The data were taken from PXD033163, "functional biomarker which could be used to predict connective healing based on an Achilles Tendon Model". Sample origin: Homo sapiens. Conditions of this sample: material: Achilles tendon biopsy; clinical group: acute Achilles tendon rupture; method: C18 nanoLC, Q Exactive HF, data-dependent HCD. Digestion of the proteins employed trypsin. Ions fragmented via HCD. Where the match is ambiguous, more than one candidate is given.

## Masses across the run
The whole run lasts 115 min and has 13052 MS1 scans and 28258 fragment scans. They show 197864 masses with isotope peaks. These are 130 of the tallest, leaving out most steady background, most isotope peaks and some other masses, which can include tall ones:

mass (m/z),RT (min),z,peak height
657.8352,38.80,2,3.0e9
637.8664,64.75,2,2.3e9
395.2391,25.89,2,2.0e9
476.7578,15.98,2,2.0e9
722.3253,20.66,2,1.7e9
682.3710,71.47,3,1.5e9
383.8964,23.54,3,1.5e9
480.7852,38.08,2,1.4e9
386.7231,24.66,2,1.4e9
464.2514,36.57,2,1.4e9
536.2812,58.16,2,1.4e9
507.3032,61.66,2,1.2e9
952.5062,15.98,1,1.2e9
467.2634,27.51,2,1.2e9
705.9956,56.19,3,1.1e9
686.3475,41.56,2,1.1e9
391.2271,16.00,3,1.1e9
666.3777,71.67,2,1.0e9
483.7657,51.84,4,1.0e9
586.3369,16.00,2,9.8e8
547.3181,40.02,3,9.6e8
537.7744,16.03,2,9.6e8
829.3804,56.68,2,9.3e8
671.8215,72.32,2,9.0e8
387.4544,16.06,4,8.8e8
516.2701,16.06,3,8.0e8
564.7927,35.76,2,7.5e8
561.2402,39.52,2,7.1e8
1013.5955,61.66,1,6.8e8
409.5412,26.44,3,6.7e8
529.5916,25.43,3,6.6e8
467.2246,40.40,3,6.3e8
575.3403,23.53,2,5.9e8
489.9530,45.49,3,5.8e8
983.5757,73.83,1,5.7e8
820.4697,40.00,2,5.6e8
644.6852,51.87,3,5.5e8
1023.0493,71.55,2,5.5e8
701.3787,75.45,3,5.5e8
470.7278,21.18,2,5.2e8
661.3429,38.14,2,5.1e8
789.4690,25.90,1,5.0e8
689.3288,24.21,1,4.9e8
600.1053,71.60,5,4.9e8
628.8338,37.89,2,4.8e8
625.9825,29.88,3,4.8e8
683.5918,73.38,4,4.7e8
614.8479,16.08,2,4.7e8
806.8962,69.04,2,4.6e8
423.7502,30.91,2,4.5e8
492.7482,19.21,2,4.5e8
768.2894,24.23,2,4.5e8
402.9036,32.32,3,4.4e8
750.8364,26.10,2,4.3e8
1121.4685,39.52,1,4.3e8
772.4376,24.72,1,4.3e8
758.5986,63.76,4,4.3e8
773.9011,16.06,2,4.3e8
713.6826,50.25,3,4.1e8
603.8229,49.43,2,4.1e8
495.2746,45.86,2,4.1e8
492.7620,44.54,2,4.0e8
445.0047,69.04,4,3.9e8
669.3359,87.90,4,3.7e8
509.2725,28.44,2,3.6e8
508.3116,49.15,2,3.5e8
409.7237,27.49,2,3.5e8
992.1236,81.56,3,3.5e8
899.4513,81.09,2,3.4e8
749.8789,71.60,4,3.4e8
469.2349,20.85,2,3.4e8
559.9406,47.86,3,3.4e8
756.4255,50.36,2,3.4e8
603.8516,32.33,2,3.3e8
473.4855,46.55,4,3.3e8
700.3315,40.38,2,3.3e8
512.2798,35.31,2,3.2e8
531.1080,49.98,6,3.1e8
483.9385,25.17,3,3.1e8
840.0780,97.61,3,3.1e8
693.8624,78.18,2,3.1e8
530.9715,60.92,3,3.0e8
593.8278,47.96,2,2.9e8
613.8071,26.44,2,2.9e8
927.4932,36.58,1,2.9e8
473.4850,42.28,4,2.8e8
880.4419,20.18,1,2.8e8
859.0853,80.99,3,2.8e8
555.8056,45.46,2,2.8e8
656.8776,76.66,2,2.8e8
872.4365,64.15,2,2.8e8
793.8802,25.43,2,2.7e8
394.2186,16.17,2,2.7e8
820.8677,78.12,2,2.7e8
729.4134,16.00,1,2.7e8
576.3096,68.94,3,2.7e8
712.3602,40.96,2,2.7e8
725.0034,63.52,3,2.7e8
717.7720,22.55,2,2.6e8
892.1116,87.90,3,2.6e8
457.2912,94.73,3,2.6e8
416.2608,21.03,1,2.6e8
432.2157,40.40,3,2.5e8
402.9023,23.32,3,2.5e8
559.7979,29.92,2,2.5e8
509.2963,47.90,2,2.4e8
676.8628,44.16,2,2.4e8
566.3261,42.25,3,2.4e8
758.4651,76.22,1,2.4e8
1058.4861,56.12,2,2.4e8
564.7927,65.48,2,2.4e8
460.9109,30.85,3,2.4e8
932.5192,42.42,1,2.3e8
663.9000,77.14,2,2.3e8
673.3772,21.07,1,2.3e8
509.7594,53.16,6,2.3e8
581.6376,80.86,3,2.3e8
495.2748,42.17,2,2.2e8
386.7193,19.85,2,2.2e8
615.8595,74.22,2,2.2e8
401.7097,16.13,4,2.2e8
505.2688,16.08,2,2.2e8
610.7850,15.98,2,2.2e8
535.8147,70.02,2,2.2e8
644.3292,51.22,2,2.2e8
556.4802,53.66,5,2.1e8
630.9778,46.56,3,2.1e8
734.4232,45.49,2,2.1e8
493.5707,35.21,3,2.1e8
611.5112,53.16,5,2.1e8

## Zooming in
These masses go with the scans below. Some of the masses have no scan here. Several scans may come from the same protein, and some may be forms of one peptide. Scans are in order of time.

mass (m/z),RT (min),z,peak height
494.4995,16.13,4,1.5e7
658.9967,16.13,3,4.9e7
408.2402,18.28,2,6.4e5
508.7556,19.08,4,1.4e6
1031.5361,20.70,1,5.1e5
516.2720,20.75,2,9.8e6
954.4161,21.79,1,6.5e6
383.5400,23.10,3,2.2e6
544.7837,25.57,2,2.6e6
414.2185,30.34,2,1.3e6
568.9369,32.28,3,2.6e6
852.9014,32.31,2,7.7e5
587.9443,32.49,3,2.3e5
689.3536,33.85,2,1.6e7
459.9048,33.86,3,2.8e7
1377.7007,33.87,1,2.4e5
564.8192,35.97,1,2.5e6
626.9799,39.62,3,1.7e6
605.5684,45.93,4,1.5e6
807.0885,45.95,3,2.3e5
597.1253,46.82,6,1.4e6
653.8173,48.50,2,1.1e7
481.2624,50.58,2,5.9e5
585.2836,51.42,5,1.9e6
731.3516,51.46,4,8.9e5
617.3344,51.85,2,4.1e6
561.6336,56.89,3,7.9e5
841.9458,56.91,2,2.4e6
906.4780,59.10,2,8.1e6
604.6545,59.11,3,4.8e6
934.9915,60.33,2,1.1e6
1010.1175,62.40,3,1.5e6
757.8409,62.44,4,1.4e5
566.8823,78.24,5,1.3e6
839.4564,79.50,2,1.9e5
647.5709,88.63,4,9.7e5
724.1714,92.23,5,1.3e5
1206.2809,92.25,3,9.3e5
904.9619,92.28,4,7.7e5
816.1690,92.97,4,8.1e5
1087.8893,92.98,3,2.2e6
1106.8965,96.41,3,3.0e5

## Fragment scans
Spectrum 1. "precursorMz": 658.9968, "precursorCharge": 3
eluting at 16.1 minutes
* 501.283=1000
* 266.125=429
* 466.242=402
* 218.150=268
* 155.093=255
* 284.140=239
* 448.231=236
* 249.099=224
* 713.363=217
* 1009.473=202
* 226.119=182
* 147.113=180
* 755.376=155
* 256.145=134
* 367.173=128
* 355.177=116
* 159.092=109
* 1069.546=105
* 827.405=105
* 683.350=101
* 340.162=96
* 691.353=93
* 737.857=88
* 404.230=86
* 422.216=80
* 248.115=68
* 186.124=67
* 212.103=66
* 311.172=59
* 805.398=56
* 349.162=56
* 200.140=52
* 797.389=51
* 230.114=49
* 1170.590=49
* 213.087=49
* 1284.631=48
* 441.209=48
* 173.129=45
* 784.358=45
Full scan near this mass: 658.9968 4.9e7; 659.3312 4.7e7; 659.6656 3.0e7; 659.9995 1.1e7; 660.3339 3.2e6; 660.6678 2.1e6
Top hit: HQTVPQNTGGKNPDPWAK - 99%
Source protein: Serotransferrin (TF, P02787)
Fragment ions: [(147.11, "y1"), (159.09, "imm(W)"), (186.12, "int. GK"), (200.14, "y2-H2O"), (212.10, "int. NP"), (213.09, "int. PD"), (218.15, "y2"), (226.12, "int. PQ"), (230.11, "int. QT"), (248.12, "b2-H2O"), (249.10, "b2-NH3"), (256.15, "int. PW-CO"), (266.13, "b2"), (284.14, "int. PW"), (340.16, "int. PQN"), (349.16, "b3-H2O"), (355.18, "int. PWA"), (367.17, "b3"), (404.23, "y3"), (441.21, "int. PQNT"), (448.23, "b4-H2O"), (466.24, "b4"), (501.28, "y4"), (691.35, "b6"), (713.36, "y6"), (737.86, "b14(2+)"), (755.38, "y14(2+)"), (805.40, "b7"), (827.41, "y7"), (1069.55, "y10"), (1170.59, "y11"), (1284.63, "y12")]

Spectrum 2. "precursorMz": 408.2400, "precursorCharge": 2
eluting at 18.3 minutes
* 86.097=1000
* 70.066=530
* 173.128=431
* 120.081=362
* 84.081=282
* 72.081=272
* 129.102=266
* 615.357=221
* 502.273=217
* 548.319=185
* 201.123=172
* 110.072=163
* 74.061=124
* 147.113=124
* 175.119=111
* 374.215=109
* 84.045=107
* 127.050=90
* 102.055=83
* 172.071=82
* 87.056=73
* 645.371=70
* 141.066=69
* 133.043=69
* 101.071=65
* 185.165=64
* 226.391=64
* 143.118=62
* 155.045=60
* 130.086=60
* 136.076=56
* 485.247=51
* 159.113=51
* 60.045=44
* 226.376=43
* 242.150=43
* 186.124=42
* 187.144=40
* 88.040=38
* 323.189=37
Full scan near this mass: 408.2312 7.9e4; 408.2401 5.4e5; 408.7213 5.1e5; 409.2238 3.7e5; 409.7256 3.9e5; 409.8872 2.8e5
Top hit: SLIQAQR - 80% / SILQQAR - 10%
More than one sequence is compatible with the scan.
Source protein: 6-phosphogluconate dehydrogenase, decarboxylating (PGD, P52209), if the peptide is right
Fragment ions for the leading candidate: [(60.05, "a1"), (84.05, "imm(Q-NH3)"), (86.10, "imm(L/I)"), (101.07, "imm(Q)"), (173.13, "a2"), (175.12, "y1"), (201.12, "b2"), (374.22, "y3"), (485.25, "y4-NH3"), (502.27, "y4"), (615.36, "y5")]

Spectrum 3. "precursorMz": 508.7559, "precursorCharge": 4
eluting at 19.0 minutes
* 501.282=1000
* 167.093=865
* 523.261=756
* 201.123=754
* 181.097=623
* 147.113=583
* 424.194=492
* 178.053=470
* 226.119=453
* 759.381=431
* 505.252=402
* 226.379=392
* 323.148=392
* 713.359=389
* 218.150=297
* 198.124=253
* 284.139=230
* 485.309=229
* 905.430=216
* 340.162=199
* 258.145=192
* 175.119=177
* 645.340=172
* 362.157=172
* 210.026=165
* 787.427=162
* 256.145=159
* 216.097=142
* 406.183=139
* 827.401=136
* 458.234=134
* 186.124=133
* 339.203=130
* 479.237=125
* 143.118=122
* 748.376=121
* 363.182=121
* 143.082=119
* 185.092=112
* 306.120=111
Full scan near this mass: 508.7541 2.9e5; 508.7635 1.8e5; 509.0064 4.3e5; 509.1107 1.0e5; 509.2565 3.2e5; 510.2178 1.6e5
Against scan 1, the neutral mass is about 57.03 Da heavier. The peaks in common include scan 1's y1, y2, y4, y6 and y7. Moved by the same mass: that scan's b2 to 323.15, b3 to 424.19, b4 to 523.26, b6 to 748.38.
Top hit: [Carbamidomethyl]-HQTVPQNTGGKNPDPWAK - 55% / H[Carbamidomethyl]QTVPQNTGGKNPDPWAK - 15%
Positional isomers that this scan does not fully resolve.
Source protein: Serotransferrin (TF, P02787), if the peptide is right
Fragment ions for the leading candidate: [(147.11, "y1"), (167.09, "a1"), (186.12, "int. GK"), (198.12, "int. PQ-CO"), (201.12, "y2-NH3"), (216.10, "int. NT"), (218.15, "y2"), (226.12, "int. PQ"), (256.15, "int. PW-CO"), (284.14, "int. PW"), (306.12, "b2-NH3"), (323.15, "b2"), (340.16, "int. PQN"), (406.18, "b3-H2O"), (424.19, "b3"), (501.28, "y4"), (505.25, "b4-H2O"), (523.26, "b4"), (713.36, "y6"), (748.38, "b6"), (827.40, "y7")]

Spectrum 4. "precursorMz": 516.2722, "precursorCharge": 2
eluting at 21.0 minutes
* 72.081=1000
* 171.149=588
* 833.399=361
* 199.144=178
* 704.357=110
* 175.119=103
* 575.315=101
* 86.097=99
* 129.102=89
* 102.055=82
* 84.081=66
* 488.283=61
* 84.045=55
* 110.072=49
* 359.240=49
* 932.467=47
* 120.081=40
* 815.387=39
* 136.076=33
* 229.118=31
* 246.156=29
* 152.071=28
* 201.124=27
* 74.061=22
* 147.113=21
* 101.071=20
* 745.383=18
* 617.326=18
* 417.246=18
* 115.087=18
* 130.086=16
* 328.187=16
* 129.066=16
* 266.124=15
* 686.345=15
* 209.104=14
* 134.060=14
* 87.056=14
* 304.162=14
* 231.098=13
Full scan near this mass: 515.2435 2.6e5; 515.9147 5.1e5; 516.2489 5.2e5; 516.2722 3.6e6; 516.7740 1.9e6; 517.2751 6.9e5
Top hit: VVEESELAR - 99%
Source protein: Complement component C9 (C9, P02748)
Fragment ions: [(72.08, "imm(V)"), (84.05, "imm(E-H2O)"), (86.10, "imm(L/I)"), (102.06, "imm(E)"), (171.15, "a2"), (175.12, "y1"), (199.14, "b2"), (201.12, "int. VE-CO"), (229.12, "int. VE"), (246.16, "y2"), (328.19, "b3"), (359.24, "y3"), (488.28, "y4"), (575.32, "y5"), (686.35, "y6-H2O"), (704.36, "y6"), (815.39, "y7-H2O"), (833.40, "y7"), (932.47, "y8")]

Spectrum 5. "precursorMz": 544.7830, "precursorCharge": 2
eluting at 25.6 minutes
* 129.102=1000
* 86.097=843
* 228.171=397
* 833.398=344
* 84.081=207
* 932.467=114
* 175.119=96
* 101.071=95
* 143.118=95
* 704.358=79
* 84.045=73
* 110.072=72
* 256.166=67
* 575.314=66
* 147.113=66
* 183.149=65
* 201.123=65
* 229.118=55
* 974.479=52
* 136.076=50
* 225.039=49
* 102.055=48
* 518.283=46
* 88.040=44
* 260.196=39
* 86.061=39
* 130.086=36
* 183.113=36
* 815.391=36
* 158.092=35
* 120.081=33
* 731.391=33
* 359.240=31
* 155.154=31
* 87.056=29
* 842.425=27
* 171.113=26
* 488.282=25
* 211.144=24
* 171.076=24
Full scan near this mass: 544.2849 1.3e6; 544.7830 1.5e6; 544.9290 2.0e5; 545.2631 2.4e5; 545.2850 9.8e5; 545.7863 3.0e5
Compared with scan 4, this peptide measures about 57.02 Da heavier. Recurring here: scan 4's y1, y3, y4, y5, y6, y7 and y8. Shifted by that mass: scan 4's b2 to 256.17.
Top hit: [Carbamidomethyl]-VVEESELAR - 90%
Source protein: Complement component C9 (C9, P02748)
Fragment ions: [(84.05, "imm(E-H2O)"), (86.10, "imm(L/I)"), (102.06, "imm(E)"), (129.10, "a1"), (158.09, "y1-NH3"), (175.12, "y1"), (201.12, "int. VE-CO"), (228.17, "a2"), (229.12, "int. VE"), (256.17, "b2"), (359.24, "y3"), (488.28, "y4"), (575.31, "y5"), (704.36, "y6"), (815.39, "y7-H2O"), (833.40, "y7"), (932.47, "y8")]

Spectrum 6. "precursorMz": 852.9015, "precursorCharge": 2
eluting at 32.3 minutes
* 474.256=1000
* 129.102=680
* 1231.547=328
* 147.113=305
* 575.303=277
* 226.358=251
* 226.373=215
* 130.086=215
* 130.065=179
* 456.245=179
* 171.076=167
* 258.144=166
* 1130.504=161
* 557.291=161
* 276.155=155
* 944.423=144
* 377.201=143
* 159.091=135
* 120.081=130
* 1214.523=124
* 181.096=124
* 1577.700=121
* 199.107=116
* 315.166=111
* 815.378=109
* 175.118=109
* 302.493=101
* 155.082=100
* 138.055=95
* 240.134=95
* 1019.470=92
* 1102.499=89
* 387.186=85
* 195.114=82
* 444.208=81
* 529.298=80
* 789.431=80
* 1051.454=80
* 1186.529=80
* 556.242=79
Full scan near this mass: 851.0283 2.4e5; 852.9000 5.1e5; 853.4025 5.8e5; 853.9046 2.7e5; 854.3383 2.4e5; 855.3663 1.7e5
Top hit: KGEELEEEWTPTEK - 99%
Source protein: Adipocyte enhancer-binding protein 1 (AEBP1, Q8IUX7)
Fragment ions: [(129.10, "y1-H2O"), (130.09, "y1-NH3"), (147.11, "y1"), (159.09, "imm(W)"), (181.10, "int. TP-H2O"), (199.11, "int. TP"), (258.14, "y2-H2O"), (276.16, "y2"), (315.17, "b3"), (377.20, "y3"), (444.21, "b4"), (456.25, "y4-H2O"), (474.26, "y4"), (529.30, "a5"), (557.29, "b5"), (575.30, "y5"), (815.38, "b7"), (944.42, "b8"), (1019.47, "y8"), (1102.50, "a9"), (1130.50, "b9"), (1214.52, "b10-NH3"), (1231.55, "b10")]

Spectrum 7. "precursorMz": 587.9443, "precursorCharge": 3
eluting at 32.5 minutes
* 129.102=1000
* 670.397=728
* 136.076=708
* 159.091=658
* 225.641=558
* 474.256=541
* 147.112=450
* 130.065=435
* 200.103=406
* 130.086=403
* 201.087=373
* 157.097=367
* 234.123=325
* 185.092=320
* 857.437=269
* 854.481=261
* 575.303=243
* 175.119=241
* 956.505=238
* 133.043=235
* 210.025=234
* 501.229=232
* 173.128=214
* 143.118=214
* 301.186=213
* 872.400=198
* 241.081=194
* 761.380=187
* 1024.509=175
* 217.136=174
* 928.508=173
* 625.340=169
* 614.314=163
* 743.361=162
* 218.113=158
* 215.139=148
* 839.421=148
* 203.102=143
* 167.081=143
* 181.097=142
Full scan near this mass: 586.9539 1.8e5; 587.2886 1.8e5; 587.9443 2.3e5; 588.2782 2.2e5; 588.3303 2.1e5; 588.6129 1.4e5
Top hit: [Carbamidomethyl]-KGEELEEEWTPTEK - 25% / KGE[Carbamidomethyl]ELEEEWTPTEK - 20% / KGEE[Carbamidomethyl]LEEEWTPTEK - 20% / K[Carbamidomethyl]GEELEEEWTPTEK - 10%
Positional isomers that this scan does not fully resolve.
Source protein: Adipocyte enhancer-binding protein 1 (AEBP1, Q8IUX7), if the peptide is right
Fragment ions for the leading candidate: [(129.10, "y1-H2O"), (130.09, "y1-NH3"), (147.11, "y1"), (159.09, "imm(W)"), (474.26, "y4"), (501.23, "b4"), (575.30, "y5"), (614.31, "b5"), (743.36, "b6"), (761.38, "y6"), (872.40, "b7")]

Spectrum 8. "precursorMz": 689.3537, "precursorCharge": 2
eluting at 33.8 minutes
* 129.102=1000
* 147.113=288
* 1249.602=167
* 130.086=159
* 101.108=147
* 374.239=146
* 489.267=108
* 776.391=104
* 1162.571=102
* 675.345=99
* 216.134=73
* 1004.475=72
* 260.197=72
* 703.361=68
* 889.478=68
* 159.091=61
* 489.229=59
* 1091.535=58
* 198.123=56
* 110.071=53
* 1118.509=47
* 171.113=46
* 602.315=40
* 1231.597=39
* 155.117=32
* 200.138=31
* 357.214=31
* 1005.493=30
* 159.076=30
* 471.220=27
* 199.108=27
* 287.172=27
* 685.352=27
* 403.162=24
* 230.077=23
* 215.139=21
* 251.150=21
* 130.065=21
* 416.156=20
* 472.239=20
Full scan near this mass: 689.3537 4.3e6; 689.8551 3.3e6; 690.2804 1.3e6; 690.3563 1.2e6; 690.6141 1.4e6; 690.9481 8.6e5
Top hit: KSASDLTWDNLK - 99%
Source protein: Serotransferrin (TF, P02787)
Fragment ions: [(101.11, "a1"), (129.10, "y1-H2O"), (130.09, "y1-NH3"), (147.11, "y1"), (159.08, "int. SA"), (159.09, "imm(W)"), (198.12, "b2-H2O"), (199.11, "b2-NH3"), (215.14, "int. LT"), (216.13, "b2"), (230.08, "int. DN"), (260.20, "y2"), (287.17, "b3"), (357.21, "y3-NH3"), (374.24, "y3"), (403.16, "int. TWD"), (416.16, "int. WDN"), (471.22, "b5-H2O"), (472.24, "y4-NH3"), (489.23, "b5"), (489.27, "y4"), (602.32, "b6"), (675.35, "y5"), (685.35, "b7-H2O"), (703.36, "b7"), (776.39, "y6"), (889.48, "y7"), (1004.48, "b9"), (1091.54, "y9"), (1118.51, "b10"), (1162.57, "y10"), (1231.60, "b11"), (1249.60, "y11")]

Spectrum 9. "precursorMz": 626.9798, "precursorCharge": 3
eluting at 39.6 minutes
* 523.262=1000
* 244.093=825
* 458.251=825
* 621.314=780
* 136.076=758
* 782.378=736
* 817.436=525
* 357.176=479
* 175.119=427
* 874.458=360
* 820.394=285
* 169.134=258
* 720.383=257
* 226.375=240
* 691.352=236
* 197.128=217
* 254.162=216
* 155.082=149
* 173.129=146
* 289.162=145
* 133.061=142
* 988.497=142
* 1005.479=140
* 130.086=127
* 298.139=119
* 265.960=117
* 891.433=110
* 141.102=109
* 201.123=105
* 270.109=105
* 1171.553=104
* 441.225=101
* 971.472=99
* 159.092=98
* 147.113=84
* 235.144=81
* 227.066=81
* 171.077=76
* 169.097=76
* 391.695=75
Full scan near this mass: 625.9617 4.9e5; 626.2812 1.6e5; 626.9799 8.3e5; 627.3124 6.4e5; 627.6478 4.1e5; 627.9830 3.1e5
Top hit: PRPGDPAEANGPVYPWR - 99%
Source protein: Cartilage intermediate layer protein 2 (CILP2, Q8IUL8)
Fragment ions: [(136.08, "imm(Y)"), (141.10, "int. PA-CO"), (155.08, "int. PG"), (159.09, "imm(W)"), (169.10, "int. PA"), (169.13, "int. PV-CO"), (175.12, "y1"), (197.13, "int. PV"), (254.16, "b2"), (270.11, "int. PGD"), (298.14, "int. PAE"), (441.23, "y3-NH3"), (458.25, "y3"), (523.26, "b5"), (621.31, "y4"), (691.35, "b7"), (720.38, "y5"), (817.44, "y6"), (820.39, "b8"), (874.46, "y7"), (891.43, "b9"), (971.47, "y8-NH3"), (988.50, "y8"), (1005.48, "b10"), (1171.55, "y10-NH3")]

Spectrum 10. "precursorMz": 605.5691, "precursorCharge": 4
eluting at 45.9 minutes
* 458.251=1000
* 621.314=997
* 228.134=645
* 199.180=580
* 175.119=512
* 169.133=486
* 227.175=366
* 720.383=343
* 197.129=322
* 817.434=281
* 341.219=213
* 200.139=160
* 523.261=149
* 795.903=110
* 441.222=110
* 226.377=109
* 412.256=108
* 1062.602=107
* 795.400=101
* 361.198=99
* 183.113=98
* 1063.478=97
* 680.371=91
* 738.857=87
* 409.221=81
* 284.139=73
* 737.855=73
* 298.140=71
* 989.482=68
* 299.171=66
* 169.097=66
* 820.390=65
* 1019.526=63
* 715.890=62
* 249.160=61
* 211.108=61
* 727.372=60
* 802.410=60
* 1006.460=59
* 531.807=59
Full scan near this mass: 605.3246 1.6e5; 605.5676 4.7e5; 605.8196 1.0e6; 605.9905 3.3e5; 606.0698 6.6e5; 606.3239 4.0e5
Against scan 9, this peptide measures about 540.33 Da heavier. Shared peaks include scan 9's y1, y3, y4, y5 and y6.
Top hit: INLAKPRPGDPAEAN[Deamidated]GPVYPWR - 95%
Source protein: Cartilage intermediate layer protein 2 (CILP2, Q8IUL8)
Fragment ions: [(169.10, "int. PA"), (169.13, "int. PV-CO"), (175.12, "y1"), (197.13, "int. PV"), (200.14, "a2"), (211.11, "b2-NH3"), (228.13, "b2"), (284.14, "int. PW"), (298.14, "int. PAE"), (299.17, "int. NLA"), (341.22, "b3"), (361.20, "y2"), (409.22, "y6(2+)"), (412.26, "b4"), (441.22, "y3-NH3"), (458.25, "y3"), (523.26, "int. PRPGD"), (531.81, "b10(2+)"), (621.31, "y4"), (680.37, "b13(2+)"), (715.89, "b14(2+)"), (720.38, "y5"), (817.43, "y6"), (989.48, "y8"), (1062.60, "b10")]

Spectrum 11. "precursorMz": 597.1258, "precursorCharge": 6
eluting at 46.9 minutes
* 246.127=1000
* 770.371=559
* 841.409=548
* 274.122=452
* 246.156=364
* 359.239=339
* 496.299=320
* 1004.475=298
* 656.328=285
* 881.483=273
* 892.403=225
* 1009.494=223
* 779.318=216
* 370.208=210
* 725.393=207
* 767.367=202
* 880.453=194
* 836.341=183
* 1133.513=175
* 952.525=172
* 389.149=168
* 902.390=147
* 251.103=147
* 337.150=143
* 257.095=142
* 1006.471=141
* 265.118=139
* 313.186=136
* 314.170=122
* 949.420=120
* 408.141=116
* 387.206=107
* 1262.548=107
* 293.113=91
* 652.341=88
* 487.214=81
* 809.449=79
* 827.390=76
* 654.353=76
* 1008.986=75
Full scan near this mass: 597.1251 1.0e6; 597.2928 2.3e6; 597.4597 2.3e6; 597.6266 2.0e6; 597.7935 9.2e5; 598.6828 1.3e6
Top hit: [Carbamidomethyl]-NLNEKDYELLC[Carbamidomethyl]LDGTRKPVEEYANC[Carbamidomethyl]HLAR - 30%
Source protein: Serotransferrin (TF, P02787), if the peptide is right
Fragment ions: [(246.16, "y2"), (359.24, "y3"), (387.21, "int. LLC[Carbamidomethyl]"), (389.15, "int. C[Carbamidomethyl]LD"), (408.14, "int. DYE"), (487.21, "int. NEKD"), (496.30, "y4"), (770.37, "y6"), (841.41, "y7"), (1004.48, "y8"), (1133.51, "y9"), (1262.55, "y10")]

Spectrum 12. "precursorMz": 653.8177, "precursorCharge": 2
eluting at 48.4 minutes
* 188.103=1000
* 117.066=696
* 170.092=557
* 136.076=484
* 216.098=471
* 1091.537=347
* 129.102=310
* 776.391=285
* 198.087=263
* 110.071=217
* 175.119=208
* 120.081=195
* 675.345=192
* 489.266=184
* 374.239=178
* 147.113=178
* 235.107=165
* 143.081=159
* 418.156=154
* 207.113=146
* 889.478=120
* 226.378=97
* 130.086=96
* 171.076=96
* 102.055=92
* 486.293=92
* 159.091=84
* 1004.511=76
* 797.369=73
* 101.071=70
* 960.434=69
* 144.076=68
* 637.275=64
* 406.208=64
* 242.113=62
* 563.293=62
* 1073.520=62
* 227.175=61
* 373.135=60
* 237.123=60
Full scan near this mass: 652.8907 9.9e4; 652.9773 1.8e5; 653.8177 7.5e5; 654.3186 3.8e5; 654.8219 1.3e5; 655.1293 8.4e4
Compared with scan 8, this peptide measures about 71.07 Da lighter. The peaks in common include scan 8's y1, y3, y4, y5, y6, y7 and y9. Moved by the same mass: that scan's b3 to 216.10 (b2 here), b5 to 418.16 (b4 here).
Top hit: [Carbamidomethyl]-SASDLTWDNLK - 65%
Source protein: Serotransferrin (TF, P02787), if the peptide is right
Fragment ions: [(117.07, "a1"), (129.10, "y1-H2O"), (130.09, "y1-NH3"), (147.11, "y1"), (159.09, "imm(W)"), (188.10, "a2"), (198.09, "b2-H2O"), (216.10, "b2"), (374.24, "y3"), (418.16, "b4"), (489.27, "y4"), (675.35, "y5"), (776.39, "y6"), (889.48, "y7"), (1004.51, "y8"), (1073.52, "y9-H2O"), (1091.54, "y9")]

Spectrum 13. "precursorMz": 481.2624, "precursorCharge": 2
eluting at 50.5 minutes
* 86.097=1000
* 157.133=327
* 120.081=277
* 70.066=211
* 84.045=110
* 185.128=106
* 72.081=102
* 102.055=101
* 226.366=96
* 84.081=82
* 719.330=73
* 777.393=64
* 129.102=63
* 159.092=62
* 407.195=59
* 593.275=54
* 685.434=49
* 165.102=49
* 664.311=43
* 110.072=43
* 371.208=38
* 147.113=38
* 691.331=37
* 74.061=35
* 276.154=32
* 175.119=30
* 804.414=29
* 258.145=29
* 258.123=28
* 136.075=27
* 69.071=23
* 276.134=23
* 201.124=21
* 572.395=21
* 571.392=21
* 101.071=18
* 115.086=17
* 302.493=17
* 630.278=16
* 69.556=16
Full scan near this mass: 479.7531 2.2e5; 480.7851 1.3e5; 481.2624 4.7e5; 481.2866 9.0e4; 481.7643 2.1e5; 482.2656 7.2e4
Top hit: AIIAWMEK - 99%
Source protein: Adipocyte enhancer-binding protein 1 (AEBP1, Q8IUX7)
Fragment ions: [(84.05, "imm(E-H2O)"), (84.08, "imm(K-NH3)"), (86.10, "imm(L/I)"), (102.06, "imm(E)"), (129.10, "y1-H2O"), (147.11, "y1"), (157.13, "a2"), (159.09, "imm(W)"), (185.13, "b2"), (258.12, "int. AW"), (258.15, "y2-H2O"), (276.15, "y2"), (371.21, "int. IAW"), (407.20, "y3"), (593.28, "y4"), (664.31, "y5"), (777.39, "y6")]

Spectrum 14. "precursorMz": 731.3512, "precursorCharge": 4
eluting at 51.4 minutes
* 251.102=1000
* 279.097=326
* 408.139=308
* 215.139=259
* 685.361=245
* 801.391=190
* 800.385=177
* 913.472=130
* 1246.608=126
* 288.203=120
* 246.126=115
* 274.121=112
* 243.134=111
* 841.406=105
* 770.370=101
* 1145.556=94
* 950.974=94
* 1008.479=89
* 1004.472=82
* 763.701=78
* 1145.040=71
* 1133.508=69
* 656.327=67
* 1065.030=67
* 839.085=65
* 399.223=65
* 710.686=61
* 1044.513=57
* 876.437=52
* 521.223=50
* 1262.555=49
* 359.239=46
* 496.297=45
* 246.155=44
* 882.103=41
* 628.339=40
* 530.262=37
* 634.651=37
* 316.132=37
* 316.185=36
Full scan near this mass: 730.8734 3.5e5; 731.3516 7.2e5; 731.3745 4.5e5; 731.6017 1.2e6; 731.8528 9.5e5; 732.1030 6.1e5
Top hit: DYELLC[Carbamidomethyl]LDGTRKPVEEYANC[Carbamidomethyl]HLAR - 99%
Source protein: Serotransferrin (TF, P02787)
Fragment ions: [(215.14, "int. EL-CO"), (243.13, "int. EL"), (246.13, "int. LC[Carbamidomethyl]-CO"), (246.16, "y2"), (251.10, "a2"), (274.12, "int. LC[Carbamidomethyl]"), (279.10, "b2"), (359.24, "y3"), (408.14, "b3"), (496.30, "y4"), (521.22, "b4"), (656.33, "y5"), (763.70, "y19(3+)"), (770.37, "y6"), (801.39, "y20(3+)"), (839.09, "y21(3+)"), (841.41, "y7"), (882.10, "y22(3+)"), (950.97, "y16(2+)"), (1004.47, "y8"), (1008.48, "y17(2+)"), (1065.03, "y18(2+)"), (1133.51, "y9"), (1145.04, "y19(2+)"), (1262.56, "y10")]

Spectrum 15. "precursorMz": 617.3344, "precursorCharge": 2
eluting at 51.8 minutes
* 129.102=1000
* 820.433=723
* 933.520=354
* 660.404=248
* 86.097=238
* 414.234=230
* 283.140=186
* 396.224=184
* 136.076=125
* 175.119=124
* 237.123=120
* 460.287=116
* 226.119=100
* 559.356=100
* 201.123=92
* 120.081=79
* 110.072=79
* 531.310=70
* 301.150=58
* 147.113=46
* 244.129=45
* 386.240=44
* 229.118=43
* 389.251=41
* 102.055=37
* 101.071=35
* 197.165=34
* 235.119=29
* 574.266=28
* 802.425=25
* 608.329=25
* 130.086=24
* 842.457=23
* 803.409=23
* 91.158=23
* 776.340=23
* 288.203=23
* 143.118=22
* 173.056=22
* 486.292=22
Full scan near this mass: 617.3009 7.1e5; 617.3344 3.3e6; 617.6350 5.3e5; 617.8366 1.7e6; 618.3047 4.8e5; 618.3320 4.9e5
Top hit: KDGLRM[Oxidation]DAAIK - 85%
Source protein: Angiopoietin-1 receptor (TEK, Q02763)
Fragment ions: [(86.10, "imm(L/I)"), (129.10, "y1-H2O"), (130.09, "y1-NH3"), (147.11, "y1"), (173.06, "int. DG"), (226.12, "b2-H2O"), (244.13, "b2"), (283.14, "b3-H2O"), (301.15, "b3"), (386.24, "a4"), (396.22, "b4-H2O"), (414.23, "b4"), (608.33, "precursor-H2O(2+)"), (802.43, "y7-H2O"), (803.41, "y7-NH3"), (820.43, "y7"), (933.52, "y8")]

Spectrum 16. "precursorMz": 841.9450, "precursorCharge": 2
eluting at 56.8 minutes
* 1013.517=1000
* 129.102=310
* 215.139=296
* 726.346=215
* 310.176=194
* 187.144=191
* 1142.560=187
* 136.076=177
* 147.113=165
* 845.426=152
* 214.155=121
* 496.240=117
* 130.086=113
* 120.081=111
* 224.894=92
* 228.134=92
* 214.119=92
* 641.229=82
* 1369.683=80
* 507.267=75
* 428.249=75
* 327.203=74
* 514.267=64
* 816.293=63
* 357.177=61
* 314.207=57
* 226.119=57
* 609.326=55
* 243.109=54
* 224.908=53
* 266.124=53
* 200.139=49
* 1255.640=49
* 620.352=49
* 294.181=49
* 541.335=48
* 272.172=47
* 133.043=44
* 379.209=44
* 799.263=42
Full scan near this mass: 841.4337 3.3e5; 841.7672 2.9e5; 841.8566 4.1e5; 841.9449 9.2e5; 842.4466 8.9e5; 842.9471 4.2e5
Top hit: TLVNLEPAPGFSANPR - 90%
Source protein: Cartilage intermediate layer protein 2 (CILP2, Q8IUL8)
Fragment ions: [(120.08, "imm(F)"), (187.14, "a2"), (200.14, "int. NL-CO"), (214.12, "int. VN"), (215.14, "b2"), (226.12, "int. APG"), (228.13, "int. NL"), (272.17, "y2"), (314.21, "b3"), (327.20, "int. LVN"), (357.18, "int. NLE"), (428.25, "b4"), (507.27, "y10(2+)"), (541.34, "b5"), (845.43, "y8"), (1013.52, "y10"), (1142.56, "y11"), (1255.64, "y12"), (1369.68, "y13")]

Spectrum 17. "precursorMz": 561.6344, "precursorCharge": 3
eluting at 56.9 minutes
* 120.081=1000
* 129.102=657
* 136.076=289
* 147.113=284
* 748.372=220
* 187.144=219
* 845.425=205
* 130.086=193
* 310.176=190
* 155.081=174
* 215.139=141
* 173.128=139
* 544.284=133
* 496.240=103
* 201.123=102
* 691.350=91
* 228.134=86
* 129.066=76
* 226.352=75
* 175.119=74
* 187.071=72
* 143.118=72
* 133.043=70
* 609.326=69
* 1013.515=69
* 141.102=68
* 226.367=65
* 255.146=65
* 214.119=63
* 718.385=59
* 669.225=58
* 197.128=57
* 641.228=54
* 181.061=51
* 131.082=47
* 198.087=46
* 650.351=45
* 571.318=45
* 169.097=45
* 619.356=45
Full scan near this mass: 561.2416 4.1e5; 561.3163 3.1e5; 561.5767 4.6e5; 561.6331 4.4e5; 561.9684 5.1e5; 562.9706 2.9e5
The same neutral mass as scan 16, at another charge and at about the same time. The peaks in common include scan 16's b2, y8 and y10.
Top hit: TLVNLEPAPGFSANPR - 90%
Source protein: Cartilage intermediate layer protein 2 (CILP2, Q8IUL8)
Fragment ions: [(120.08, "imm(F)"), (141.10, "int. PA-CO"), (155.08, "int. PG"), (169.10, "int. PA"), (175.12, "y1"), (187.14, "a2"), (197.13, "b2-H2O"), (214.12, "int. VN"), (215.14, "b2"), (228.13, "int. NL"), (255.15, "y2-NH3"), (544.28, "y5"), (691.35, "y6"), (748.37, "y7"), (845.43, "y8"), (1013.52, "y10")]

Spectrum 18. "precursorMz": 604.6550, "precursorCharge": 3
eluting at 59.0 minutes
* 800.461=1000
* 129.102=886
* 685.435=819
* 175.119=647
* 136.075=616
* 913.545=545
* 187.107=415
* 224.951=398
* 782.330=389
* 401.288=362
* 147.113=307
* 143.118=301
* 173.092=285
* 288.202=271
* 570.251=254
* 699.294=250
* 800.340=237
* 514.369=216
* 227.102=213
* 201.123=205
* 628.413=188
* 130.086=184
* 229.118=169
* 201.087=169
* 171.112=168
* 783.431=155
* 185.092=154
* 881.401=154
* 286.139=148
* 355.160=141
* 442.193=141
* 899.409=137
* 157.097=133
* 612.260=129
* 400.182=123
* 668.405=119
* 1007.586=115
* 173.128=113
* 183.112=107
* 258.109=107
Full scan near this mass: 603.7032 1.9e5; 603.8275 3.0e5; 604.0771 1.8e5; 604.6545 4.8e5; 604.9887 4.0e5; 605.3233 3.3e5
Top hit: SPEQQETVLDGNLIIR - 99%
Source protein: Inter-alpha-trypsin inhibitor heavy chain H4 (ITIH4, Q14624)
Fragment ions: [(157.10, "a2"), (173.13, "int. TV-CO"), (175.12, "y1"), (183.11, "int. TV-H2O"), (185.09, "b2"), (201.12, "int. TV"), (227.10, "int. PE"), (229.12, "int. LD"), (258.11, "int. EQ"), (286.14, "a3"), (288.20, "y2"), (355.16, "int. PEQ"), (400.18, "int. LDGN"), (401.29, "y3"), (442.19, "b4"), (514.37, "y4"), (570.25, "b5"), (612.26, "int. PEQQE"), (628.41, "y5"), (668.41, "y6-NH3"), (685.44, "y6"), (699.29, "b6"), (782.33, "b7-H2O"), (783.43, "y7-NH3"), (800.34, "b7"), (800.46, "y7"), (881.40, "b8-H2O"), (899.41, "b8"), (913.55, "y8")]

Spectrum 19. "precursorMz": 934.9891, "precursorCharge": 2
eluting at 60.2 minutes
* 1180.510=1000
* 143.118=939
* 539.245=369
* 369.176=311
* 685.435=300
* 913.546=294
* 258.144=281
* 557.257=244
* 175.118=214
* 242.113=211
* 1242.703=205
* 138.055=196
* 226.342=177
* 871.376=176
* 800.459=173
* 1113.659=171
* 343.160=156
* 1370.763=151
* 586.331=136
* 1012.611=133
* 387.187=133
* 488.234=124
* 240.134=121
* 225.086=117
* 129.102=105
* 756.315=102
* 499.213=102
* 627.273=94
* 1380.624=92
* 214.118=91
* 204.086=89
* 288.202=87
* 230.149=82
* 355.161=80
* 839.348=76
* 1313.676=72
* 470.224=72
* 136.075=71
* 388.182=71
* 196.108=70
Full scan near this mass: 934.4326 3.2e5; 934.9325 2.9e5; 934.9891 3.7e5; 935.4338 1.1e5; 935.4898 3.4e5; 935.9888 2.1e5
Compared with scan 18, the neutral mass is about 57.02 Da heavier. The peaks in common include that scan's y1, y2, y6, y7 and y8. Moved by the same mass: scan 18's b2 to 242.11, b4 to 499.21, b5 to 627.27, b6 to 756.32.
Top hit: [Carbamidomethyl]-SPEQQETVLDGNLIIR - 65%
Source protein: Inter-alpha-trypsin inhibitor heavy chain H4 (ITIH4, Q14624), if the peptide is right
Fragment ions: [(175.12, "y1"), (214.12, "a2"), (242.11, "b2"), (288.20, "y2"), (343.16, "a3"), (355.16, "int. PEQ"), (499.21, "b4"), (627.27, "b5"), (685.44, "y6"), (756.32, "b6"), (800.46, "y7"), (839.35, "b7-H2O"), (913.55, "y8"), (1012.61, "y9"), (1113.66, "y10"), (1242.70, "y11"), (1370.76, "y12")]

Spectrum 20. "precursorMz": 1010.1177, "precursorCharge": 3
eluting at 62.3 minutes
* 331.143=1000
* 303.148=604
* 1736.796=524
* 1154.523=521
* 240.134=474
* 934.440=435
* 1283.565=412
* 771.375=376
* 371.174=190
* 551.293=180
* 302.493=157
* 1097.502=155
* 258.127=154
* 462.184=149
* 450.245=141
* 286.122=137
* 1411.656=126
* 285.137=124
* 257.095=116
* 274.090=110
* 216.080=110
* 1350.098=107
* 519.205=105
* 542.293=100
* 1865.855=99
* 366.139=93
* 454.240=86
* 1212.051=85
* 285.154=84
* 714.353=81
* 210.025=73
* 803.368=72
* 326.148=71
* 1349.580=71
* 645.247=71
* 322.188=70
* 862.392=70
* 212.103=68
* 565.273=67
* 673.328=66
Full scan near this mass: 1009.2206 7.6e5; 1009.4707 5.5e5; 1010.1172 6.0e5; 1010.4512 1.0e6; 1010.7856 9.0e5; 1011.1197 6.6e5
Top hit: [Carbamidomethyl]-LC[Carbamidomethyl]MGSGLNLC[Carbamidomethyl]EPNNKEGYYGYTGAFR - 90%
Source protein: Serotransferrin (TF, P02787)
Fragment ions: [(212.10, "int. PN"), (285.15, "int. GLN"), (303.15, "a2"), (322.19, "y2"), (326.15, "int. PNN"), (331.14, "b2"), (450.25, "y4"), (454.24, "int. PNNK"), (462.18, "b3"), (519.21, "b4"), (551.29, "y5"), (645.25, "b6-H2O"), (714.35, "y6"), (771.38, "y7"), (934.44, "y8"), (1097.50, "y9"), (1154.52, "y10"), (1212.05, "y21(2+)"), (1283.57, "y11"), (1411.66, "y12"), (1736.80, "y15"), (1865.86, "y16")]

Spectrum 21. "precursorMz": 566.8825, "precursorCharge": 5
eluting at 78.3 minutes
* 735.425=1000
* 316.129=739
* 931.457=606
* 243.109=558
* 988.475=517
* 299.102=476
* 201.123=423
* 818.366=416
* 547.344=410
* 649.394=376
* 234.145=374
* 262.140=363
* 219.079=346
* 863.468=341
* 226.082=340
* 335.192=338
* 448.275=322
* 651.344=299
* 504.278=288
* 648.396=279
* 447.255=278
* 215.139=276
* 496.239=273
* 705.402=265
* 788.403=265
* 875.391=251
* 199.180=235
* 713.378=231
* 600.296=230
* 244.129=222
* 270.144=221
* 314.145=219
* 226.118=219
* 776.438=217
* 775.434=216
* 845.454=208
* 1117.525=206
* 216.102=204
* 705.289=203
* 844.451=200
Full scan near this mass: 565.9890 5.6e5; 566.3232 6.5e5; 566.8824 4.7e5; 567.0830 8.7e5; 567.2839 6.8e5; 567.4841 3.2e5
Top hit: SMGGKEDLIWELLNQAQEHFGK[Carbamidomethyl]DK - 35%
Source protein: Serotransferrin (TF, P02787), if the peptide is right
Fragment ions: [(219.08, "b2"), (244.13, "y2-H2O"), (262.14, "y2"), (314.15, "int. NQA"), (447.26, "y3"), (504.28, "y4"), (651.34, "y5"), (705.29, "b7"), (788.40, "y6"), (818.37, "b8"), (931.46, "b9"), (1117.53, "b10")]

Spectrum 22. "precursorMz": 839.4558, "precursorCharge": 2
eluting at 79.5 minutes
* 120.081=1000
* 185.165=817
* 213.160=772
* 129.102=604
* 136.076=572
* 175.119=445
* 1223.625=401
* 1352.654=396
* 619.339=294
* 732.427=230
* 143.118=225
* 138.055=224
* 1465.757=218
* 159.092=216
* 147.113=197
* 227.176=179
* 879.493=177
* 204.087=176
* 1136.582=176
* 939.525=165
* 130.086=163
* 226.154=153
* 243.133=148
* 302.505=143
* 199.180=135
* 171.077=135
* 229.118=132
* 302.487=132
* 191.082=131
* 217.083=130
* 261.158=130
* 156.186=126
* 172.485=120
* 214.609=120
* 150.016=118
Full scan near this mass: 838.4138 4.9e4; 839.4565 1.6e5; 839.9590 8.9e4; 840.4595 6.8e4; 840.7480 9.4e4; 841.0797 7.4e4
Top hit: VLLESEQFLTELTR - 99%
Source protein: Signal recognition particle 14 kDa protein (SRP14, P37108)
Fragment ions: [(120.08, "imm(F)"), (175.12, "y1"), (185.17, "a2"), (199.18, "int. LL-CO"), (213.16, "b2"), (217.08, "int. ES"), (227.18, "int. LL"), (243.13, "int. LE"), (261.16, "int. FL"), (619.34, "y5"), (732.43, "y6"), (879.49, "y7"), (1136.58, "y9"), (1223.63, "y10"), (1352.65, "y11"), (1465.76, "y12")]

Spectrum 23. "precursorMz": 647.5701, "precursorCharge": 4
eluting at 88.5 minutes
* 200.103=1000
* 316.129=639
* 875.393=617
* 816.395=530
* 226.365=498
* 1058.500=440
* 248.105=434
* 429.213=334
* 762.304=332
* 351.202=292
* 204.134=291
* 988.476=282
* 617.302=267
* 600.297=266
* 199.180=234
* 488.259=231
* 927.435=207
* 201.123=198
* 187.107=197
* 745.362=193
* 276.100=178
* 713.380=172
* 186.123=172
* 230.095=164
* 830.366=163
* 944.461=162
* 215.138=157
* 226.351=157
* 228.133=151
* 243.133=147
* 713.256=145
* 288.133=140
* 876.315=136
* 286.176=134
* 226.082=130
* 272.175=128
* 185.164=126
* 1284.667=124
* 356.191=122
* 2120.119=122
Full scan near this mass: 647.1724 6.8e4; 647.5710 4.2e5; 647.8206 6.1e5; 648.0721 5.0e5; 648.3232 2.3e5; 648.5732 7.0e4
Top hit: [Carbamidomethyl]-SMGGKEDLIWELLNQAQEHFGK - 55% / SM[Carbamidomethyl]GGKEDLIWELLNQAQEHFGK - 10%
Positional isomers that this scan does not fully resolve.
Source protein: Serotransferrin (TF, P02787), if the peptide is right
Fragment ions for the leading candidate: [(186.12, "y2-H2O"), (187.11, "y2-NH3"), (200.10, "int. QA"), (204.13, "y2"), (215.14, "int. EL-CO"), (228.13, "int. LN"), (243.13, "int. EL"), (248.11, "a2"), (276.10, "b2"), (288.13, "int. WE-CO"), (316.13, "int. WE"), (351.20, "y3"), (356.19, "int. LNQ"), (429.21, "int. IWE"), (488.26, "y4"), (617.30, "y5"), (745.36, "y6"), (762.30, "b7"), (816.40, "y7"), (875.39, "b8"), (927.44, "y8-NH3"), (944.46, "y8"), (988.48, "b9"), (1058.50, "y9"), (1284.67, "y11")]

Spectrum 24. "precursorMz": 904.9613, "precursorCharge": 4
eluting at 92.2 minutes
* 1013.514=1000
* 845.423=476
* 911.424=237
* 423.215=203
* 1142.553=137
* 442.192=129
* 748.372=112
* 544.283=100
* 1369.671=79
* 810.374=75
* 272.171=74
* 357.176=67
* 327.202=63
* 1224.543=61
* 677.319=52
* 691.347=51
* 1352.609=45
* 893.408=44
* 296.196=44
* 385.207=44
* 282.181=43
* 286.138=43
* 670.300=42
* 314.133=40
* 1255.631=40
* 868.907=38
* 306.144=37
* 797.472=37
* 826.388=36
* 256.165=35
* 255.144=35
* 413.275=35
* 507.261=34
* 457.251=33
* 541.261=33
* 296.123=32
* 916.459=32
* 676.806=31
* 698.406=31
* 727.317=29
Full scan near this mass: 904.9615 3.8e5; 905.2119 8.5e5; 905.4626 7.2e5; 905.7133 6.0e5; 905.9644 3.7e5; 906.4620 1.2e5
Compared with scan 17, the neutral mass is about 1933.93 Da heavier. The peaks in common include scan 17's y5, y6, y7, y8 and y10.
Top hit: AYANDKFTPSEQVEGVVVTLVNLEPAPGFSANPR - 99%
Source protein: Cartilage intermediate layer protein 2 (CILP2, Q8IUL8)
Fragment ions: [(255.14, "y2-NH3"), (256.17, "int. GVV"), (272.17, "y2"), (286.14, "int. TPS"), (296.12, "int. PSE-H2O"), (306.14, "b3"), (314.13, "int. PSE"), (327.20, "int. LVN"), (357.18, "int. EQV"), (385.21, "int. VEGV"), (413.28, "int. VVTL"), (423.22, "y8(2+)"), (442.19, "int. PSEQ"), (457.25, "y4"), (507.26, "y10(2+)"), (541.26, "int. PSEQV"), (544.28, "y5"), (670.30, "int. PSEQVE"), (676.81, "b12(2+)"), (691.35, "y6"), (748.37, "y7"), (810.37, "b7"), (845.42, "y8"), (868.91, "b16(2+)"), (893.41, "b8-H2O"), (911.42, "b8"), (916.46, "y9"), (1013.51, "y10"), (1142.55, "y11"), (1224.54, "b11"), (1255.63, "y12"), (1352.61, "b12"), (1369.67, "y13")]

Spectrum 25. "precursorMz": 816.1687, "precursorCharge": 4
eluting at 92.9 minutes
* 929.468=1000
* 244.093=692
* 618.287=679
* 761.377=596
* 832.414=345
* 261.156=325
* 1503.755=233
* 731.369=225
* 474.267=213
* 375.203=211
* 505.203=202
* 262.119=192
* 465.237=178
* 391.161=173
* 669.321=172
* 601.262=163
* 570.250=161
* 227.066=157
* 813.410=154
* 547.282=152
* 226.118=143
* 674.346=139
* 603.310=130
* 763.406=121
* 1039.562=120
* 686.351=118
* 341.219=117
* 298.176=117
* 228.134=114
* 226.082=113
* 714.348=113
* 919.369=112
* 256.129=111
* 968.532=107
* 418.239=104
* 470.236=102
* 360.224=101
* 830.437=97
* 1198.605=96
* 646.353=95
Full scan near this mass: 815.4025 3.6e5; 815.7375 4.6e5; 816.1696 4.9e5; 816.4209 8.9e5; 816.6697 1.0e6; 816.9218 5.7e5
Top hit: DQFNLIVFSTEATQWRPSLVPASAENVNK - 99%
Source protein: Inter-alpha-trypsin inhibitor heavy chain H4 (ITIH4, Q14624)
Fragment ions: [(226.08, "b2-H2O"), (227.07, "b2-NH3"), (228.13, "int. NL"), (244.09, "b2"), (256.13, "int. PAS"), (261.16, "y2"), (262.12, "int. FN"), (298.18, "int. PSL"), (341.22, "int. NLI"), (360.22, "y3"), (375.20, "int. FNL"), (391.16, "b3"), (465.24, "y9(2+)"), (474.27, "y4"), (505.20, "b4"), (570.25, "int. PASAEN"), (601.26, "b5-NH3"), (603.31, "y5"), (618.29, "b5"), (674.35, "y6"), (714.35, "b6-NH3"), (731.37, "b6"), (761.38, "y7"), (813.41, "b7-NH3"), (830.44, "b7"), (832.41, "y8"), (929.47, "y9")]

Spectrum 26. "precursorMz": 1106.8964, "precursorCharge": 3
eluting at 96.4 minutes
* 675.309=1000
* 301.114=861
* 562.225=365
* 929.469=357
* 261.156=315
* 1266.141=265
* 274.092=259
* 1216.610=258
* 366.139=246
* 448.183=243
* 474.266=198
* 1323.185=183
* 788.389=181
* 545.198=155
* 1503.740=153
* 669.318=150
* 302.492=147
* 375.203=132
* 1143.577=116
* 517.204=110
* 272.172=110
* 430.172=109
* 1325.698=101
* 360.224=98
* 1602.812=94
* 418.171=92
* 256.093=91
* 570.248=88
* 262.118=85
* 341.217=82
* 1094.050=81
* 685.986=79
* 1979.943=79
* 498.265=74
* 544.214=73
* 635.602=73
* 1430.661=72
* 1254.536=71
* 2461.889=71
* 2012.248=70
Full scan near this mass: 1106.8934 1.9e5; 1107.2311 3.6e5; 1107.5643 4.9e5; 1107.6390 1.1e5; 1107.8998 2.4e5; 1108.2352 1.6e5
Top hit: [Carbamidomethyl]-DQFNLIVFSTEATQWRPSLVPASAENVNK - 35%
Source protein: Inter-alpha-trypsin inhibitor heavy chain H4 (ITIH4, Q14624), if the peptide is right
Fragment ions: [(261.16, "y2"), (262.12, "int. FN"), (301.11, "b2"), (341.22, "int. NLI"), (360.22, "y3"), (375.20, "int. FNL"), (430.17, "b3-H2O"), (448.18, "b3"), (474.27, "y4"), (544.21, "b4-H2O"), (545.20, "b4-NH3"), (562.23, "b4"), (570.25, "int. PASAEN"), (675.31, "b5"), (788.39, "b6"), (929.47, "y9"), (1216.61, "y22(2+)"), (1266.14, "y23(2+)"), (1323.19, "b23(2+)"), (1325.70, "y13")]

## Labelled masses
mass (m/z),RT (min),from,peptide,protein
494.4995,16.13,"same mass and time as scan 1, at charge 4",HQTVPQNTGGKNPDPWAK,TF
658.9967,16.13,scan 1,HQTVPQNTGGKNPDPWAK,TF
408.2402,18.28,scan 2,SLIQAQR (uncertain),"PGD, if the peptide is right"
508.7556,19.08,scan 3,[Carbamidomethyl]-HQTVPQNTGGKNPDPWAK (uncertain),"TF, if the peptide is right"
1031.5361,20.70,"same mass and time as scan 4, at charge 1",VVEESELAR,C9
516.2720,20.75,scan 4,VVEESELAR,C9
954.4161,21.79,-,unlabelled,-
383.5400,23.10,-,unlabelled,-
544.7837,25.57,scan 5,[Carbamidomethyl]-VVEESELAR,C9
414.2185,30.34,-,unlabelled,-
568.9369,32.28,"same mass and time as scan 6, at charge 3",KGEELEEEWTPTEK,AEBP1
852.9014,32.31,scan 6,KGEELEEEWTPTEK,AEBP1
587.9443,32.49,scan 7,[Carbamidomethyl]-KGEELEEEWTPTEK (only a guess),"AEBP1, if the peptide is right"
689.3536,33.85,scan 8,KSASDLTWDNLK,TF
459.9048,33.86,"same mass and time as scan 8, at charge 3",KSASDLTWDNLK,TF
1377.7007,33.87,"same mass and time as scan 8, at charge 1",KSASDLTWDNLK,TF
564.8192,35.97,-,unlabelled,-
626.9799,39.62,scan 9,PRPGDPAEANGPVYPWR,CILP2
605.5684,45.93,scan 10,INLAKPRPGDPAEAN[Deamidated]GPVYPWR,CILP2
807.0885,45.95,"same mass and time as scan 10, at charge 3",INLAKPRPGDPAEAN[Deamidated]GPVYPWR,CILP2
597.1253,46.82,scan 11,[Carbamidomethyl]-NLNEKDYELLC[Carbamidomethyl]LDGTRKPVEEYANC[Carbamidomethyl]HLAR (only a guess),"TF, if the peptide is right"
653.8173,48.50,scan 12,[Carbamidomethyl]-SASDLTWDNLK (uncertain),"TF, if the peptide is right"
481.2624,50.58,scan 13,AIIAWMEK,AEBP1
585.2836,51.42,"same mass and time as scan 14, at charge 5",DYELLC[Carbamidomethyl]LDGTRKPVEEYANC[Carbamidomethyl]HLAR,TF
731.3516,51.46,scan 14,DYELLC[Carbamidomethyl]LDGTRKPVEEYANC[Carbamidomethyl]HLAR,TF
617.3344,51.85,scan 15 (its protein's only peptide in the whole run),KDGLRM[Oxidation]DAAIK,TEK (rests on one peptide)
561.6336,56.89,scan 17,TLVNLEPAPGFSANPR,CILP2
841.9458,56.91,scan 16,TLVNLEPAPGFSANPR,CILP2
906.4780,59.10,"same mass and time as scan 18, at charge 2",SPEQQETVLDGNLIIR,ITIH4
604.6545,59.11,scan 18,SPEQQETVLDGNLIIR,ITIH4
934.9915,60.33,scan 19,[Carbamidomethyl]-SPEQQETVLDGNLIIR (uncertain),"ITIH4, if the peptide is right"
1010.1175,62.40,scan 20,[Carbamidomethyl]-LC[Carbamidomethyl]MGSGLNLC[Carbamidomethyl]EPNNKEGYYGYTGAFR,TF
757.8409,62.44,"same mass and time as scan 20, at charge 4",[Carbamidomethyl]-LC[Carbamidomethyl]MGSGLNLC[Carbamidomethyl]EPNNKEGYYGYTGAFR,TF
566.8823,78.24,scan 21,SMGGKEDLIWELLNQAQEHFGK[Carbamidomethyl]DK (only a guess),"TF, if the peptide is right"
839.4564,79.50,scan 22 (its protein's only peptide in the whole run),VLLESEQFLTELTR,SRP14 (rests on one peptide)
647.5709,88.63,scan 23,[Carbamidomethyl]-SMGGKEDLIWELLNQAQEHFGK (uncertain),"TF, if the peptide is right"
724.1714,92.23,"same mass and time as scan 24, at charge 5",AYANDKFTPSEQVEGVVVTLVNLEPAPGFSANPR,CILP2
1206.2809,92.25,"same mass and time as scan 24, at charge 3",AYANDKFTPSEQVEGVVVTLVNLEPAPGFSANPR,CILP2
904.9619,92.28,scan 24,AYANDKFTPSEQVEGVVVTLVNLEPAPGFSANPR,CILP2
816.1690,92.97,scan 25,DQFNLIVFSTEATQWRPSLVPASAENVNK,ITIH4
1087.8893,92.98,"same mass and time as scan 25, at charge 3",DQFNLIVFSTEATQWRPSLVPASAENVNK,ITIH4
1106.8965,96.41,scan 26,[Carbamidomethyl]-DQFNLIVFSTEATQWRPSLVPASAENVNK (only a guess),"ITIH4, if the peptide is right"

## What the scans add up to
- Scans 1, 8, 14 and 20: 4 peptides of Serotransferrin (TF, P02787). These scans cover residues 453-464, 516-541, 554-571 and 577-600 of its 698 residues. Scans 3, 11, 12, 21 and 23 may belong here too.
- Scans 6 and 13: 2 peptides of Adipocyte enhancer-binding protein 1 (AEBP1, Q8IUX7). These scans cover residues 369-382 and 746-753 of its 1158 residues. Scan 7 may belong here too.
- Scans 9, 10, 16, 17 and 24: 4 peptides of Cartilage intermediate layer protein 2 (CILP2, Q8IUL8). These scans cover residues 743-776 and 861-882 of its 1156 residues.
- Scans 18 and 25: 2 peptides of Inter-alpha-trypsin inhibitor heavy chain H4 (ITIH4, Q14624). These scans cover residues 225-240 and 308-336 of its 930 residues. Scans 19 and 26 may belong here too.